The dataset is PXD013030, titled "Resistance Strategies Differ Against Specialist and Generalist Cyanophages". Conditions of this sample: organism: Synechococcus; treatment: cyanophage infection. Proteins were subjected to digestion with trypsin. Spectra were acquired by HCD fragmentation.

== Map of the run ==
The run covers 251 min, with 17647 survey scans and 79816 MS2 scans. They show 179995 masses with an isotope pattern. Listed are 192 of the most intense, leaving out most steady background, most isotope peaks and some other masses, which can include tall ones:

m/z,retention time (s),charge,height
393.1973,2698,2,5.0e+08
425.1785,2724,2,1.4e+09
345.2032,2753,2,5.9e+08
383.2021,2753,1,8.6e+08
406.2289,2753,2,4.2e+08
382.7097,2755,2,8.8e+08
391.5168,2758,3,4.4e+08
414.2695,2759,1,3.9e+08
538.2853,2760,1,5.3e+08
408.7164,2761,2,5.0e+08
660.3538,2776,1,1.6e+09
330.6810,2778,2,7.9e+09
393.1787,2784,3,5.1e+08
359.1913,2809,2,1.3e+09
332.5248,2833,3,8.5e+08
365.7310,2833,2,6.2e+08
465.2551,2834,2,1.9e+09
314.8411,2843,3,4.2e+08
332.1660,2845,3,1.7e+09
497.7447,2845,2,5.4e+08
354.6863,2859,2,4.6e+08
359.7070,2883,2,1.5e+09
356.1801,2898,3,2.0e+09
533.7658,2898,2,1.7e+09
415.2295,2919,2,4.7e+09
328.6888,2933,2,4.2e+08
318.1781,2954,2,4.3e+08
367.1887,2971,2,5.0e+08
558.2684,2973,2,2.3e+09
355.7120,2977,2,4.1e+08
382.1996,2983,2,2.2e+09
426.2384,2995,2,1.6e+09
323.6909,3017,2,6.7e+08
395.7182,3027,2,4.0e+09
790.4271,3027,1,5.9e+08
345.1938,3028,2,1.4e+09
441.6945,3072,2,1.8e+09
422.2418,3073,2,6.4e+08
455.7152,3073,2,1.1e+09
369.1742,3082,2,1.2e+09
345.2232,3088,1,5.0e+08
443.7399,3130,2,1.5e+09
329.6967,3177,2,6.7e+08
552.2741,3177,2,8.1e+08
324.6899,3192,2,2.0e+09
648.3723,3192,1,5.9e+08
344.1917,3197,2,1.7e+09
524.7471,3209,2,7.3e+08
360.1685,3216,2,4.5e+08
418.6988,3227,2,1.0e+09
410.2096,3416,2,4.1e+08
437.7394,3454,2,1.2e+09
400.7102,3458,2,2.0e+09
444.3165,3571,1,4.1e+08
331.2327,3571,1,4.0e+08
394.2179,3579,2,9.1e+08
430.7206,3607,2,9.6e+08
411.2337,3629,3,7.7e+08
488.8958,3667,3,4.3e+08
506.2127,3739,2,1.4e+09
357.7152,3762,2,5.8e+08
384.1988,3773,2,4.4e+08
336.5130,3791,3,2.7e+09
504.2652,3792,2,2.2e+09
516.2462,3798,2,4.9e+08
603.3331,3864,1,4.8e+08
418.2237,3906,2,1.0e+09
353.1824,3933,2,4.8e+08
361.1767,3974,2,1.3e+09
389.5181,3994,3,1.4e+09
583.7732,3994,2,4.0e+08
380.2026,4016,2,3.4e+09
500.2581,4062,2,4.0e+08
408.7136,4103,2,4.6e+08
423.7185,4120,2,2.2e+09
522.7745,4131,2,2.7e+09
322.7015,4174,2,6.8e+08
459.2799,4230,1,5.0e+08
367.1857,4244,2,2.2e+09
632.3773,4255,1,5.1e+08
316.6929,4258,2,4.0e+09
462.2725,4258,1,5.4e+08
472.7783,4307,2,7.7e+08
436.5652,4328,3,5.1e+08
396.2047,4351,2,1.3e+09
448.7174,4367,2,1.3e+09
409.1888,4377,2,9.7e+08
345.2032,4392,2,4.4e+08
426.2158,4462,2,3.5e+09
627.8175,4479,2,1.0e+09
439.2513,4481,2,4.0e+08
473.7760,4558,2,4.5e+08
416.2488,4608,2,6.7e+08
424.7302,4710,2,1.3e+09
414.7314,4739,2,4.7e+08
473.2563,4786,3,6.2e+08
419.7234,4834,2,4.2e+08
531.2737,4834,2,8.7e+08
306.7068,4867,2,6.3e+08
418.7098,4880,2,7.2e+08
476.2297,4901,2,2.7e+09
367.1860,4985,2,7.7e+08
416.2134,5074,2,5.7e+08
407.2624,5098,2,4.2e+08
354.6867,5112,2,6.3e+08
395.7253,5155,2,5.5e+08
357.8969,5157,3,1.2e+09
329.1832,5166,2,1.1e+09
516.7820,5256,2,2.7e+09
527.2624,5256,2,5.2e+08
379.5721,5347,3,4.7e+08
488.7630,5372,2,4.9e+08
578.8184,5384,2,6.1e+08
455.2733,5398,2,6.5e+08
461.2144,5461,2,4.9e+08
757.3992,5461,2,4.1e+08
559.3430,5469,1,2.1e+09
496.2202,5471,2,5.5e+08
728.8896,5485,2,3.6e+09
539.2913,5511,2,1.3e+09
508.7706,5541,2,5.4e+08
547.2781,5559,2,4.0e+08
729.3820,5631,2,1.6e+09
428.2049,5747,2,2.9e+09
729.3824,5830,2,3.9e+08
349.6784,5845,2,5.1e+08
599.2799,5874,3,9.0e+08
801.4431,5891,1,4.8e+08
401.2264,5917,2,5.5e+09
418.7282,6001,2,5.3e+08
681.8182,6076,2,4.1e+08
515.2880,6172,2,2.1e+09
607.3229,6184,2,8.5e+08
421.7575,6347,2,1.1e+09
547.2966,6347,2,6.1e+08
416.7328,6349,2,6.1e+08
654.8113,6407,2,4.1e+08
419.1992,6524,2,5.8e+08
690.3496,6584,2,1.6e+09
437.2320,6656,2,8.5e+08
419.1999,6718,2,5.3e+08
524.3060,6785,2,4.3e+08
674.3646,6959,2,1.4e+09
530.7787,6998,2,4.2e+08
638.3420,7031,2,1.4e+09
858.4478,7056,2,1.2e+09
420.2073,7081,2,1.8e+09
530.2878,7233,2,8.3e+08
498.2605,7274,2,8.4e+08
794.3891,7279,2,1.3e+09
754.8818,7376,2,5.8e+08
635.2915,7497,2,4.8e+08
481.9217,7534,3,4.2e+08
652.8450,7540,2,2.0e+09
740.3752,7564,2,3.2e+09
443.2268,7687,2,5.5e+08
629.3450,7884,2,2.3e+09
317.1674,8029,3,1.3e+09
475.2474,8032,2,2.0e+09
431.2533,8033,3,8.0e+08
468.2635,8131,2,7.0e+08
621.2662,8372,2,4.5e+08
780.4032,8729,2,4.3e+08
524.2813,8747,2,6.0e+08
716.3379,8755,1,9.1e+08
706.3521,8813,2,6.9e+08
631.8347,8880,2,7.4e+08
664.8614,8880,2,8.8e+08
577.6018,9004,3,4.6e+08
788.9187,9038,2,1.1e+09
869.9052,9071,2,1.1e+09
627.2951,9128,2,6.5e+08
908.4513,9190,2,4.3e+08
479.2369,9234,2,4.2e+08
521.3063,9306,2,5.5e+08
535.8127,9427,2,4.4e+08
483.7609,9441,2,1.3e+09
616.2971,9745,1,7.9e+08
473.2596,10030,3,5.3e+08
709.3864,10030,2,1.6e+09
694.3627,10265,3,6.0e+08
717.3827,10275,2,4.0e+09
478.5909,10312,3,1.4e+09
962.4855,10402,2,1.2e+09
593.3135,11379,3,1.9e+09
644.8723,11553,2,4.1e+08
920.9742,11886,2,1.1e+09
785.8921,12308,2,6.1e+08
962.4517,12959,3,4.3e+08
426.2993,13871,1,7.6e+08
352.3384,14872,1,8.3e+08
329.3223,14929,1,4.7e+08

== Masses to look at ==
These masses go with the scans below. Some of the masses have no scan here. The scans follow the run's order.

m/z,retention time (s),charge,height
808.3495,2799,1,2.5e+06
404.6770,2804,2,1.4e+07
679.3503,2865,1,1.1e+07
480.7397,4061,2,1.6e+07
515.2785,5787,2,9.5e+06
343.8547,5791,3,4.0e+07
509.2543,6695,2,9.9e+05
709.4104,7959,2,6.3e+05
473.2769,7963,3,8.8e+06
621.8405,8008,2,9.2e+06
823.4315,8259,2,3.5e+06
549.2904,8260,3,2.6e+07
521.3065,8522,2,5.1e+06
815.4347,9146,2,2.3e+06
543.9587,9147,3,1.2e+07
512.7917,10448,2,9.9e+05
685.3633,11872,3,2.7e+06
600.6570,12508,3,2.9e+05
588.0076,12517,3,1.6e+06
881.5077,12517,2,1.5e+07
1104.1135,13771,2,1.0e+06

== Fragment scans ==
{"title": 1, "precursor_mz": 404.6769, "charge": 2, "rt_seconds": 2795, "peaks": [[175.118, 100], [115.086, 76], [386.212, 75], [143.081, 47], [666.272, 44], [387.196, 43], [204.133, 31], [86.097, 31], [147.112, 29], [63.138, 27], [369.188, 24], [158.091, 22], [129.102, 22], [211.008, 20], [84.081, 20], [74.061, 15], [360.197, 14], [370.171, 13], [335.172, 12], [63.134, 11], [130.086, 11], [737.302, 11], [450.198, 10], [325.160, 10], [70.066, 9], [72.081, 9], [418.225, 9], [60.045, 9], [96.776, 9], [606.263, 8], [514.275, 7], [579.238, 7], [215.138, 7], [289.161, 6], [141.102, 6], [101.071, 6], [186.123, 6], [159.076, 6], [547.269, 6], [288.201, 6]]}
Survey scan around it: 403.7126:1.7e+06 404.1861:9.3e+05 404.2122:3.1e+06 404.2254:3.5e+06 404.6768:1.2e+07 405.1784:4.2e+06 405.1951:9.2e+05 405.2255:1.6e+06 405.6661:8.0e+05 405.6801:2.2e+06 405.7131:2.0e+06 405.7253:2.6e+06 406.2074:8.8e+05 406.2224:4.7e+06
Suggested sequence: AASEN(deam)GMK (98%)
Peak annotations: S immonium (60.045) | K-NH3 immonium (84.081) | a2 (115.086) | y1-H2O (129.102) | y1-NH3 (130.086) | b2 (143.081) | y1 (147.112) | y3 (335.172) | y4 (450.198) | y5 (579.238) | y6 (666.272) | y7 (737.302)

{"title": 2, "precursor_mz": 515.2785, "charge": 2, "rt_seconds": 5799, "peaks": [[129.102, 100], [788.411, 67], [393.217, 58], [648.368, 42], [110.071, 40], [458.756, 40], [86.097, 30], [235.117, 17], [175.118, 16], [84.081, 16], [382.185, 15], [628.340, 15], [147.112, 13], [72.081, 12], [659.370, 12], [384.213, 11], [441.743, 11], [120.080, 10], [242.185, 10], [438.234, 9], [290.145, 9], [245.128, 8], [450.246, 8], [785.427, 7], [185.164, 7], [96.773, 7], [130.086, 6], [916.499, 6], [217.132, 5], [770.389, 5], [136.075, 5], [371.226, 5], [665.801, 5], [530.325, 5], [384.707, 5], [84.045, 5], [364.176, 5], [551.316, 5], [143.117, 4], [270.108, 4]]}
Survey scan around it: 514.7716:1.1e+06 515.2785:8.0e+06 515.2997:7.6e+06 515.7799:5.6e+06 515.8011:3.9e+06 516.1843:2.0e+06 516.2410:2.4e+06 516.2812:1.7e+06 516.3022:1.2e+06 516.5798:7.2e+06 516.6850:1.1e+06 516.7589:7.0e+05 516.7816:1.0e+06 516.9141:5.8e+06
Suggested sequence: FPHPIYQK (99%)
Peak annotations: Q-NH3 immonium (84.045) | K-NH3 immonium (84.081) | L/I immonium (86.097) | H immonium (110.071) | F immonium (120.080) | y1-H2O (129.102) | y1-NH3 (130.086) | Y immonium (136.075) | y1 (147.112) | a2 (217.132) | internal-PH (235.117) | b2 (245.128) | b3-H2O (364.176) | b3 (382.185) | y6-NH3^2 (384.707) | y6^2 (393.217) | y3 (438.234) | y7^2 (441.743) | y4 (551.316) | y5 (648.368) | y6 (785.427)
Another precursor seems to contribute: IKEEELLR (2+, m/z 515.30): y1 (175.118) | b2 (242.185) | b3 (371.226) | y4 (530.325) | y5 (659.370) | y6 (788.411)

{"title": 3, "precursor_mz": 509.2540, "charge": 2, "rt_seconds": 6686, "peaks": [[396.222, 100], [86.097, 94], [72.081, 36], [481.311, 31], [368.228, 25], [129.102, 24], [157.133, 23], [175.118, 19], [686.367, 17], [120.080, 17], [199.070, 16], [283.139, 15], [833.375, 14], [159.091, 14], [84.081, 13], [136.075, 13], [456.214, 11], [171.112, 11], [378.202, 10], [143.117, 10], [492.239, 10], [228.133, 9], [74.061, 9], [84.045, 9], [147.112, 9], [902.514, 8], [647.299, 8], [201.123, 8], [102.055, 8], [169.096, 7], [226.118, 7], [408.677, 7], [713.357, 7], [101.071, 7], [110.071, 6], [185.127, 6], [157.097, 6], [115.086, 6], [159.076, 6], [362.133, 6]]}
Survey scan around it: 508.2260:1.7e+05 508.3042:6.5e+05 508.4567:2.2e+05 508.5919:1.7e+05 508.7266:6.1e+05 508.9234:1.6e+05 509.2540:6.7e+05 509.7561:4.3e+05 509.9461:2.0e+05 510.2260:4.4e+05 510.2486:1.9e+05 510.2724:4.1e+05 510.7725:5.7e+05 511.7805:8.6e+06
Suggested sequence: ALWNEGEAK (60%)
Peak annotations: E-H2O immonium (84.045) | K-NH3 immonium (84.081) | L/I immonium (86.097) | E immonium (102.055) | y1-H2O (129.102) | y1 (147.112) | a2 (157.133) | W immonium (159.091) | b2 (185.127) | y2-NH3 (201.123) | y7-NH3^2 (408.677) | y6 (647.299) | y7 (833.375)

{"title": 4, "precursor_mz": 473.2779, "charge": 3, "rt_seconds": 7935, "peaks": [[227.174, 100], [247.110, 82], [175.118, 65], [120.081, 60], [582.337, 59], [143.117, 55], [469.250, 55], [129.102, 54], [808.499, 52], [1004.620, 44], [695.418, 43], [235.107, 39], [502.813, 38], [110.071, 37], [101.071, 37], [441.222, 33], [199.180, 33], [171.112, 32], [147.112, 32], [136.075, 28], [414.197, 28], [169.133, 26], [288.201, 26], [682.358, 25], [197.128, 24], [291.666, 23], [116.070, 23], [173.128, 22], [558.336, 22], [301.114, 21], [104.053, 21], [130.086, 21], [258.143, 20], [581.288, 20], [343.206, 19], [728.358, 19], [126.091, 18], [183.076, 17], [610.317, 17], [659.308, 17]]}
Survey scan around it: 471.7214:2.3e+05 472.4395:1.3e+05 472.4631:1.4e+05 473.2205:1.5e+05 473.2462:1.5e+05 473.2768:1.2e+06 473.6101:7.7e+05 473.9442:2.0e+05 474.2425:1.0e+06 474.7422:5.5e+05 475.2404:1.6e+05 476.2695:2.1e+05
Suggested sequence: LGDQPVLLIGHQK (99%)
Peak annotations: Q immonium (101.071) | H immonium (110.071) | y1-H2O (129.102) | y1-NH3 (130.086) | a2 (143.117) | y1 (147.112) | internal-PV-CO (169.133) | b2 (171.112) | internal-PV (197.128) | internal-LL-CO (199.180) | internal-LL (227.174) | a3 (258.143) | internal-GDQ (301.114) | b4 (414.197) | y4 (469.250) | y9^2 (502.813) | y5 (582.337) | b6 (610.317) | y6 (695.418) | y7 (808.499) | y9 (1004.620)

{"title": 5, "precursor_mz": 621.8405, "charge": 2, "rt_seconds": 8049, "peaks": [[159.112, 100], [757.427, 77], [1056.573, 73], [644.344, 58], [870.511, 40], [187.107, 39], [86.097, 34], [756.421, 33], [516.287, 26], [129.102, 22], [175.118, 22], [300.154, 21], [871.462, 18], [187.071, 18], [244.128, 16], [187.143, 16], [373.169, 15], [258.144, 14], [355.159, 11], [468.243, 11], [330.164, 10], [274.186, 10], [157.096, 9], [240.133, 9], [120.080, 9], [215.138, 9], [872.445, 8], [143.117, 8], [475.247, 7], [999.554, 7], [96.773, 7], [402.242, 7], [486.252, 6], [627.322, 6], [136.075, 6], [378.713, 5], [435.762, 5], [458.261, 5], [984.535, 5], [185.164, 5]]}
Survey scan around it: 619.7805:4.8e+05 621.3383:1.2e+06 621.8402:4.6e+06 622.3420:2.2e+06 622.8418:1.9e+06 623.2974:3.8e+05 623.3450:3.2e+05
Suggested sequence: SVGELLQNQVR (99%)
Peak annotations: L/I immonium (86.097) | internal-VG-CO (129.102) | internal-VG (157.096) | a2 (159.112) | y1 (175.118) | internal-GE (187.071) | b2 (187.107) | b3 (244.128) | y2 (274.186) | internal-GEL (300.154) | b4-H2O (355.159) | b4 (373.169) | y3 (402.242) | y7^2 (435.762) | a5 (458.261) | b5-H2O (468.243) | b5 (486.252) | y4 (516.287) | y5-NH3 (627.322) | y5 (644.344) | y6 (757.427) | y7 (870.511) | y8 (999.554) | y9 (1056.573)

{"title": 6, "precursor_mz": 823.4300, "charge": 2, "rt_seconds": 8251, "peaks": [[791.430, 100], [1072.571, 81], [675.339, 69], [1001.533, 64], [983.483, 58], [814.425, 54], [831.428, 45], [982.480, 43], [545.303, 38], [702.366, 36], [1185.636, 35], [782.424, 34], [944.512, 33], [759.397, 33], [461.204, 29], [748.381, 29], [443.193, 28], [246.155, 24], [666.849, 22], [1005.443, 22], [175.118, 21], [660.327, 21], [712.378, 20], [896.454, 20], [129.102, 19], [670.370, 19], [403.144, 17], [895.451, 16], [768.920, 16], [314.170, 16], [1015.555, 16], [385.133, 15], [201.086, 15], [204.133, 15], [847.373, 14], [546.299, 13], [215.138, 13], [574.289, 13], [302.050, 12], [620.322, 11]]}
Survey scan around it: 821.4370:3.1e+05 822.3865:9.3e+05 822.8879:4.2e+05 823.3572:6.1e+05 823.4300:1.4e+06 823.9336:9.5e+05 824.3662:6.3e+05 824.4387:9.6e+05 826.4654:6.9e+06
Suggested sequence: ELAM(ox)IAGK(cam)VDGLEAR (90%)
Peak annotations: y1 (175.118) | internal-EA (201.086) | a2 (215.138) | y2 (246.155) | b3 (314.170) | b4-H2O (443.193) | b4 (461.204) | y5 (545.303) | b5 (574.289) | y6 (660.327) | y12^2 (666.849) | y13-CH4SO^2 (670.370) | y13^2 (702.366) | y7 (759.397) | prec-CH4SO^2 (791.430) | prec-H2O^2 (814.425) | y8 (944.512) | y9 (1001.533) | y10 (1072.571)

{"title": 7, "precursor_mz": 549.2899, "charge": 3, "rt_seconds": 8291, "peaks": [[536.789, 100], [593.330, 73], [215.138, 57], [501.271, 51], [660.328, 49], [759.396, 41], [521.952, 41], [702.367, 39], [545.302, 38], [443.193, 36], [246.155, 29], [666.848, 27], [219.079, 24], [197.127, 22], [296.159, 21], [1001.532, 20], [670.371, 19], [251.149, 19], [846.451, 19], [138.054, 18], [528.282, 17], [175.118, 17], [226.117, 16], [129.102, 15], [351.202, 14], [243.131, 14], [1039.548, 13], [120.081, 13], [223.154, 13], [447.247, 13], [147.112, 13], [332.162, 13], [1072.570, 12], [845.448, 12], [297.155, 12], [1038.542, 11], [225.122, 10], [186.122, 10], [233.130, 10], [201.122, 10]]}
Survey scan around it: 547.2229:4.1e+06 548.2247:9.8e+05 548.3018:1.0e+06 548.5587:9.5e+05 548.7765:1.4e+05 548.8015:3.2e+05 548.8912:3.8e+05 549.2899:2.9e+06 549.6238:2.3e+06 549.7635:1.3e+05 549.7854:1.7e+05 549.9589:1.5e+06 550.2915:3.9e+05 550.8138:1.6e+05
Same neutral mass as scan 6, in a different charge state. Shared peaks include that scan's y2, y5, y6, y7, y9, y10, y12^2 and y13^2.
Suggested sequence: ELAM(ox)IAGK(cam)VDGLEAR (75%)
Peak annotations: y1 (175.118) | a2 (215.138) | internal-AM(ox) (219.079) | b2-H2O (225.122) | b2 (243.131) | y2 (246.155) | b3-H2O (296.159) | internal-LAM(ox) (332.162) | b4-H2O (443.193) | y9^2 (501.271) | y10^2 (536.789) | y5 (545.302) | y11^2 (593.330) | y6 (660.328) | y12^2 (666.848) | y13-CH4SO^2 (670.371) | y13^2 (702.367) | y7 (759.396) | y9 (1001.532) | y10 (1072.570)

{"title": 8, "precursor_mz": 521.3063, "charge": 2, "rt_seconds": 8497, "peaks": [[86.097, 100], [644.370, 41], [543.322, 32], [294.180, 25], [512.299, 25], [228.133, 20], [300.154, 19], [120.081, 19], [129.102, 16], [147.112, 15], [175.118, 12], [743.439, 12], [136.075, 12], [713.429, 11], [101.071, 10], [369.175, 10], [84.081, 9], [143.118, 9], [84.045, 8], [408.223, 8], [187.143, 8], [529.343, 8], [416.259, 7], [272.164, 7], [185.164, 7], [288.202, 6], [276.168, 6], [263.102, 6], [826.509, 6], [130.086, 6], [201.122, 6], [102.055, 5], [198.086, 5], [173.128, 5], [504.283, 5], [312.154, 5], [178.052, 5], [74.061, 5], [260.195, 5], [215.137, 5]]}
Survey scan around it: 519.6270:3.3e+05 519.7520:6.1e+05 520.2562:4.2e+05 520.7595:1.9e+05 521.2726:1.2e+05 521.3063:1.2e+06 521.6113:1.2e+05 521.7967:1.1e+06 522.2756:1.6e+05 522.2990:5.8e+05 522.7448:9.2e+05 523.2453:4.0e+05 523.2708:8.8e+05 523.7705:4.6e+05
Suggested sequence: QSLGLPLTGR (90%)
Peak annotations: T immonium (74.061) | Q-NH3 immonium (84.045) | L/I immonium (86.097) | a1 (101.071) | internal-SL-CO (173.128) | y1 (175.118) | internal-LT-CO (187.143) | b2-H2O (198.086) | internal-SL (201.122) | internal-LT (215.137) | y5^2 (272.164) | b3-NH3 (312.154) | b4-NH3 (369.175) | prec-H2O^2 (512.299) | y5 (543.322) | y7 (713.429) | y8 (826.509)

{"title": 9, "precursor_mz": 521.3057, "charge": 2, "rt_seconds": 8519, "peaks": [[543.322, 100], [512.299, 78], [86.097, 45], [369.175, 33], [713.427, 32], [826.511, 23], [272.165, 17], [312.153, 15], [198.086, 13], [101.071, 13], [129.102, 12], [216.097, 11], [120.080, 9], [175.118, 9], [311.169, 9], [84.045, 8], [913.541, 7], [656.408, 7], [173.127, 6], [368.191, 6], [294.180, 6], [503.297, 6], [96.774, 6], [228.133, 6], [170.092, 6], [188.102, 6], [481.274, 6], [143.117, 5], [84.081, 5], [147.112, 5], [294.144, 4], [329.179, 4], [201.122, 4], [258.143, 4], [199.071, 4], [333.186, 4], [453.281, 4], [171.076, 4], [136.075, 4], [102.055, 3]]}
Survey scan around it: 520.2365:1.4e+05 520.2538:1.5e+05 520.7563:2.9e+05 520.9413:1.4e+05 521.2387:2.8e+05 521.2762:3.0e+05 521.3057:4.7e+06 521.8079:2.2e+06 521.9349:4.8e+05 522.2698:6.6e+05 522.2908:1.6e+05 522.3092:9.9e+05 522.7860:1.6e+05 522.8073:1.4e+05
The same precursor as scan 8 and at about the same time. Recurring here: scan 8's y1, y5, y5^2, y7 and y8.
Suggested sequence: QSLGLPLTGR (99%)
Peak annotations: Q-NH3 immonium (84.045) | L/I immonium (86.097) | a1 (101.071) | internal-SL-CO (173.127) | y1 (175.118) | a2 (188.102) | b2-H2O (198.086) | b2-NH3 (199.071) | internal-SL (201.122) | b2 (216.097) | internal-SLG (258.143) | y5^2 (272.165) | b3-H2O (311.169) | b3-NH3 (312.153) | b3 (329.179) | y3 (333.186) | b4-H2O (368.191) | b4-NH3 (369.175) | b5-H2O (481.274) | prec-H2O^2 (512.299) | y5 (543.322) | y6 (656.408) | y7 (713.427) | y8 (826.511) | y9 (913.541)

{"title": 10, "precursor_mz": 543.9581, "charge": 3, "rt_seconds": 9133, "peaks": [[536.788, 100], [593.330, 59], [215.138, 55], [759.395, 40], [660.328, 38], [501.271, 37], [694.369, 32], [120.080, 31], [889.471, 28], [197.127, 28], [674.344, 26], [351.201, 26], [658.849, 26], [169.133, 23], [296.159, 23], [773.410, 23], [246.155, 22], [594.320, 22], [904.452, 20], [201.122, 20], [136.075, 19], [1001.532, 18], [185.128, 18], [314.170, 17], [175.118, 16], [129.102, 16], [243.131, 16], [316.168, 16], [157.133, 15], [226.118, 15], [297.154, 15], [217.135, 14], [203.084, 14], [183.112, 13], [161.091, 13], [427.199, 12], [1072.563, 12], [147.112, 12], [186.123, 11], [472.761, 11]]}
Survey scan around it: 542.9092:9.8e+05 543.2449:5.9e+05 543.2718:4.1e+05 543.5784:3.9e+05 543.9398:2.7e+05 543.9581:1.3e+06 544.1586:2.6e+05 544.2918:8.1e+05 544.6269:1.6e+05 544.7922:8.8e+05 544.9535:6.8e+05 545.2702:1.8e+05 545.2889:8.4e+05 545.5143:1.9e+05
Compared with scan 6, the neutral mass is about 15.99 Da lighter. Shared peaks include scan 6's b3, y1, y2, y6, y7, y9 and y10. Shifted by that mass, divided by the ion's charge: scan 6's y12^2 to 658.849, y13^2 to 694.369.
Suggested sequence: ELAMIAGK(cam)VDGLEAR (90%)
Peak annotations: internal-LA-CO (157.133) | y1 (175.118) | internal-LA (185.128) | internal-AM (203.084) | a2 (215.138) | b2 (243.131) | y2 (246.155) | b3-H2O (296.159) | b3 (314.170) | internal-LAM (316.168) | b4-H2O (427.199) | y8^2 (472.761) | y9^2 (501.271) | y10^2 (536.788) | y11^2 (593.330) | y12^2 (658.849) | y6 (660.328) | y13^2 (694.369) | y7 (759.395) | y9 (1001.532) | y10 (1072.563)

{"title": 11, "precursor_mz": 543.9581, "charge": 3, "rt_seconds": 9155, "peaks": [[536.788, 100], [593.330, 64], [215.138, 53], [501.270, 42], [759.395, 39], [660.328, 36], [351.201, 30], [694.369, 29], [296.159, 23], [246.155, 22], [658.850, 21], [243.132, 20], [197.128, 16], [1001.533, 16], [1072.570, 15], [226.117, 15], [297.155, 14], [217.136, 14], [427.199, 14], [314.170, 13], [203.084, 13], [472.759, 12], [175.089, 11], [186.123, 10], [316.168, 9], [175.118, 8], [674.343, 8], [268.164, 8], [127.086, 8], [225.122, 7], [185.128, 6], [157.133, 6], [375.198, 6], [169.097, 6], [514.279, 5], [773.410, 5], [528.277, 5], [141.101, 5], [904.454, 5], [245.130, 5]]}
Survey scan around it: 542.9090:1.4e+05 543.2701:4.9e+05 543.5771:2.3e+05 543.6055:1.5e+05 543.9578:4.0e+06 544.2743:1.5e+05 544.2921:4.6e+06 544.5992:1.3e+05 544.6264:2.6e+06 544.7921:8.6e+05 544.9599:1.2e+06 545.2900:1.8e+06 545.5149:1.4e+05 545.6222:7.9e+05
The same precursor as scan 10 and at about the same time. Shared peaks include that scan's y8^2, y9, y9^2, y10, y10^2, y11^2, y12^2 and y13^2.
Suggested sequence: ELAMIAGK(cam)VDGLEAR (90%)
Peak annotations: internal-LA-CO (157.133) | internal-AM-CO (175.089) | y1 (175.118) | internal-LA (185.128) | internal-AM (203.084) | a2 (215.138) | internal-MI-CO (217.136) | b2-H2O (225.122) | b2 (243.132) | internal-MI (245.130) | y2 (246.155) | b3-H2O (296.159) | b3 (314.170) | internal-LAM (316.168) | y3 (375.198) | b4-H2O (427.199) | y8^2 (472.759) | y9^2 (501.270) | y5-NH3 (528.277) | y10^2 (536.788) | y11^2 (593.330) | y12^2 (658.850) | y6 (660.328) | y13^2 (694.369) | y7 (759.395) | y9 (1001.533) | y10 (1072.570)

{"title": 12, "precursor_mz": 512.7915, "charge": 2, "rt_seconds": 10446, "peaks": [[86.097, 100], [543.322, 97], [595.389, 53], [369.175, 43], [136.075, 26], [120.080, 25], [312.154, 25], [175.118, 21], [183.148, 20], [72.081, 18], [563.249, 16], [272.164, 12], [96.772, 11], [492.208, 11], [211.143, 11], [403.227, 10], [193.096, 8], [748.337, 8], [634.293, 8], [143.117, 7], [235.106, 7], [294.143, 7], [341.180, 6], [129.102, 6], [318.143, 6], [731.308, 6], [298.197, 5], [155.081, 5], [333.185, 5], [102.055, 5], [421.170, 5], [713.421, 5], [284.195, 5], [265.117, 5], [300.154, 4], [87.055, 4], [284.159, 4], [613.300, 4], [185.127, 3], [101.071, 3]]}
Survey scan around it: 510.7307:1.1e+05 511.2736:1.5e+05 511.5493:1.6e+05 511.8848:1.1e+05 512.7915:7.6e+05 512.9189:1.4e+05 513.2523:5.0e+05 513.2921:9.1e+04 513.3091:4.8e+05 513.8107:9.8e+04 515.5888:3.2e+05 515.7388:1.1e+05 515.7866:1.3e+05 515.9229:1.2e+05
Compared with scan 9, the neutral mass is about 17.03 Da lighter. Shared peaks include scan 9's y1, y3, y5, y5^2 and y7. Moved by the same mass: scan 9's b3 to 312.154.
Suggested sequence: (pyro)-QSLGLPLTGR (99%)
Peak annotations: L/I immonium (86.097) | Q immonium (101.071) | y1 (175.118) | internal-LP-CO (183.148) | internal-LP (211.143) | y5^2 (272.164) | a3 (284.159) | internal-LGL (284.195) | b3-H2O (294.143) | b3 (312.154) | y3 (333.185) | a4 (341.180) | b4 (369.175) | y5 (543.322) | y7 (713.421)

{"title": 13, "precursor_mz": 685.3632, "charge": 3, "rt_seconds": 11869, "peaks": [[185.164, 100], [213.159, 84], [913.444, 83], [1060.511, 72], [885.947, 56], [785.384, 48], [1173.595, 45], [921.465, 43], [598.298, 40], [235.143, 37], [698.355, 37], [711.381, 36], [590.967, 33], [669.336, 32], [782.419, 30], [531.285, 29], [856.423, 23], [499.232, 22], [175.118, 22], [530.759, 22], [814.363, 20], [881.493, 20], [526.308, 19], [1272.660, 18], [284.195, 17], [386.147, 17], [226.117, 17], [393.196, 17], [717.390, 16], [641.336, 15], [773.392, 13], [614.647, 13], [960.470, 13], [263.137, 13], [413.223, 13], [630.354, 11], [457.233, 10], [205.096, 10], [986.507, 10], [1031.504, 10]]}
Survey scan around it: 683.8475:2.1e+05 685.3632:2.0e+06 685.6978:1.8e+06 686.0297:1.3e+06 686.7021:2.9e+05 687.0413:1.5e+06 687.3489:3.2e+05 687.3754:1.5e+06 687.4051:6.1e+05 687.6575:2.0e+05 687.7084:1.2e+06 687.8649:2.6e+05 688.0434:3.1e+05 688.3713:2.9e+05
Suggested sequence: VIAPQC(cam)LVIFGASGDLTHR (99%)
Peak annotations: y1 (175.118) | a2 (185.164) | internal-FG (205.096) | b2 (213.159) | internal-PQ (226.117) | b3 (284.195) | internal-PQC(cam) (386.147) | y7^2 (393.196) | y3 (413.223) | internal-PQC(cam)L (499.232) | y4 (526.308) | y10^2 (530.759) | y16^3 (590.967) | internal-PQC(cam)LV (598.298) | y17^3 (614.647) | y5 (641.336) | b6 (669.336) | y6 (698.355) | internal-PQC(cam)LVI (711.381) | y14^2 (773.392) | b7 (782.419) | y7 (785.384) | y8 (856.423) | b8 (881.493) | y16^2 (885.947) | y9 (913.444) | y17^2 (921.465) | y10 (1060.511) | y11 (1173.595) | y12 (1272.660)

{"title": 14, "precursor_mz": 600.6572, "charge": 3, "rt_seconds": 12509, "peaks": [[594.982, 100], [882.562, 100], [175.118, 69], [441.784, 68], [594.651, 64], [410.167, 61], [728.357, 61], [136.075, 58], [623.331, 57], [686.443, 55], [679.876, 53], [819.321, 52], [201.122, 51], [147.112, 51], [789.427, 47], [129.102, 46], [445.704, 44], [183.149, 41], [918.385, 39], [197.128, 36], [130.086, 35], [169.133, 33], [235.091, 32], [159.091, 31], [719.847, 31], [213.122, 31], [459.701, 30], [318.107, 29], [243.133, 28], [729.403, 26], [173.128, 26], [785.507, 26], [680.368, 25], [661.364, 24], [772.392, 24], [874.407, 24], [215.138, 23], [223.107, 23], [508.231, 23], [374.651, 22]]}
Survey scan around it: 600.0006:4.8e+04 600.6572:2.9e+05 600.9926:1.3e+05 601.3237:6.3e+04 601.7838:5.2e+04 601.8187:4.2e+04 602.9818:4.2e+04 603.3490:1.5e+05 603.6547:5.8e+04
Suggested sequence: QNQPEIAVPVLVEVVK and a calcium ion in place of two protons (+37.947 Da), position not fixed by the fragments (40%)
Peak annotations: y1-H2O (129.102) | y1-NH3 (130.086) | y1 (147.112) | y3^2 (173.128) | y8^2 (441.784) | prec-H2O^3 (594.651) | prec-NH3^3 (594.982) | y6 (686.443) | y7 (785.507) | b7 (819.321) | y8 (882.562) | b8 (918.385)

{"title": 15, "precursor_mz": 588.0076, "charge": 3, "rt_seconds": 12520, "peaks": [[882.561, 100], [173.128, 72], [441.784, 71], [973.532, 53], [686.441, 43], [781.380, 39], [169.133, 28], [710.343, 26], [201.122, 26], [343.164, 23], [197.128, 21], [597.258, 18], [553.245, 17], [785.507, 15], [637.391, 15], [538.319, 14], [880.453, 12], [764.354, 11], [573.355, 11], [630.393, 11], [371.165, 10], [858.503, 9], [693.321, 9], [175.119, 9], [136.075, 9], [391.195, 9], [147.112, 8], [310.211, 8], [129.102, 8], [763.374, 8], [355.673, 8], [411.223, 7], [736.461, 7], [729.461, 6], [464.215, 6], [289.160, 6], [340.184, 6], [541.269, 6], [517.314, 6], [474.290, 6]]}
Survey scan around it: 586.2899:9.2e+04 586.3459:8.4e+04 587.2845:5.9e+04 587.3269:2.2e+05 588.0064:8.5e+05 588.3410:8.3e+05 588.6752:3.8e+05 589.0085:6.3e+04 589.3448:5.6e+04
Suggested sequence: QNQPEIAVPVLVEVVK (99%)
Peak annotations: y1-H2O (129.102) | y1 (147.112) | internal-VP-CO (169.133) | y3^2 (173.128) | internal-VP (197.128) | internal-PVL (310.211) | internal-PEI (340.184) | b3 (371.165) | internal-PEIA (411.223) | y8^2 (441.784) | y4 (474.290) | internal-PVLVE (538.319) | y5 (573.355) | b5 (597.258) | internal-PVLVEV (637.391) | y6 (686.441) | b6-NH3 (693.321) | b6 (710.343) | b7-H2O (763.374) | b7-NH3 (764.354) | b7 (781.380) | y7 (785.507) | b8 (880.453) | y8 (882.561)

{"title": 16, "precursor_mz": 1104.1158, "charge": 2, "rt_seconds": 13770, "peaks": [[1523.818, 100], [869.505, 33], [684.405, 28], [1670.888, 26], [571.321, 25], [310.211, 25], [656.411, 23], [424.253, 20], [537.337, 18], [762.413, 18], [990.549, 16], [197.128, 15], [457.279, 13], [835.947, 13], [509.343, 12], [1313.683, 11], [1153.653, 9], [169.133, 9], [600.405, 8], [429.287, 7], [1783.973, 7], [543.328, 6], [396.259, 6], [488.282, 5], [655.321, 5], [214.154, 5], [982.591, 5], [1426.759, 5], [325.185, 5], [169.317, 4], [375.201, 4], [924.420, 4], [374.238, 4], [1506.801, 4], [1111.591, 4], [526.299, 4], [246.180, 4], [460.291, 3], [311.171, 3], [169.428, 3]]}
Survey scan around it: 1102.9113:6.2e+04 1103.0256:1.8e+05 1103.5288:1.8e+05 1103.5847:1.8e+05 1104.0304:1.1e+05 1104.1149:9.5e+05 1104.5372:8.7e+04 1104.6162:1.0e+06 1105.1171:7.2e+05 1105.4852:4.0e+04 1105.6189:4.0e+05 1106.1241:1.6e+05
Suggested sequence: GGIPVLFPIC(cam)GNLPGDLLQVK (99%)
Peak annotations: internal-PV-CO (169.133) | internal-PV (197.128) | y2 (246.180) | internal-IPV (310.211) | b4 (325.185) | y3 (374.238) | a5 (396.259) | b5 (424.253) | internal-PVLF (457.279) | a6 (509.343) | b6 (537.337) | y5 (600.405) | internal-PIC(cam)GNL (655.321) | a7 (656.411) | b7 (684.405) | y14^2 (762.413) | y15^2 (835.947) | y8 (869.505) | y9 (982.591) | y18^2 (990.549) | b11 (1111.591) | y11 (1153.653) | y12 (1313.683) | y13 (1426.759) | y14-NH3 (1506.801) | y14 (1523.818) | y15 (1670.888) | y16 (1783.973)

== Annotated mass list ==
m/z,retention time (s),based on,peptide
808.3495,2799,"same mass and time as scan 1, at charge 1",AASEN(deam)GMK
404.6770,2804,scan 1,AASEN(deam)GMK
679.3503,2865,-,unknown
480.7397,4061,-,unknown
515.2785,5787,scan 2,FPHPIYQK
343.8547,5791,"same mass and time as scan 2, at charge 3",FPHPIYQK
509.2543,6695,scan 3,ALWNEGEAK (uncertain)
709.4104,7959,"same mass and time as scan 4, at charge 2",LGDQPVLLIGHQK
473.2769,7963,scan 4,LGDQPVLLIGHQK
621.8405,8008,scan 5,SVGELLQNQVR
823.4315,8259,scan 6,ELAM(ox)IAGK(cam)VDGLEAR
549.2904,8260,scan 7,ELAM(ox)IAGK(cam)VDGLEAR (uncertain)
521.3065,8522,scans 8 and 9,QSLGLPLTGR
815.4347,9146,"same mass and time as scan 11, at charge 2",ELAMIAGK(cam)VDGLEAR
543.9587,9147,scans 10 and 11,ELAMIAGK(cam)VDGLEAR
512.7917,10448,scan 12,(pyro)-QSLGLPLTGR
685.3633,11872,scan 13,VIAPQC(cam)LVIFGASGDLTHR
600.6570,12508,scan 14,QNQPEIAVPVLVEVVK + a calcium ion in place of two protons (+37.947 Da) (site open) (only a guess)
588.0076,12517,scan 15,QNQPEIAVPVLVEVVK
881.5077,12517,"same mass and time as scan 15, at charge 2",QNQPEIAVPVLVEVVK
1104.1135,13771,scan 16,GGIPVLFPIC(cam)GNLPGDLLQVK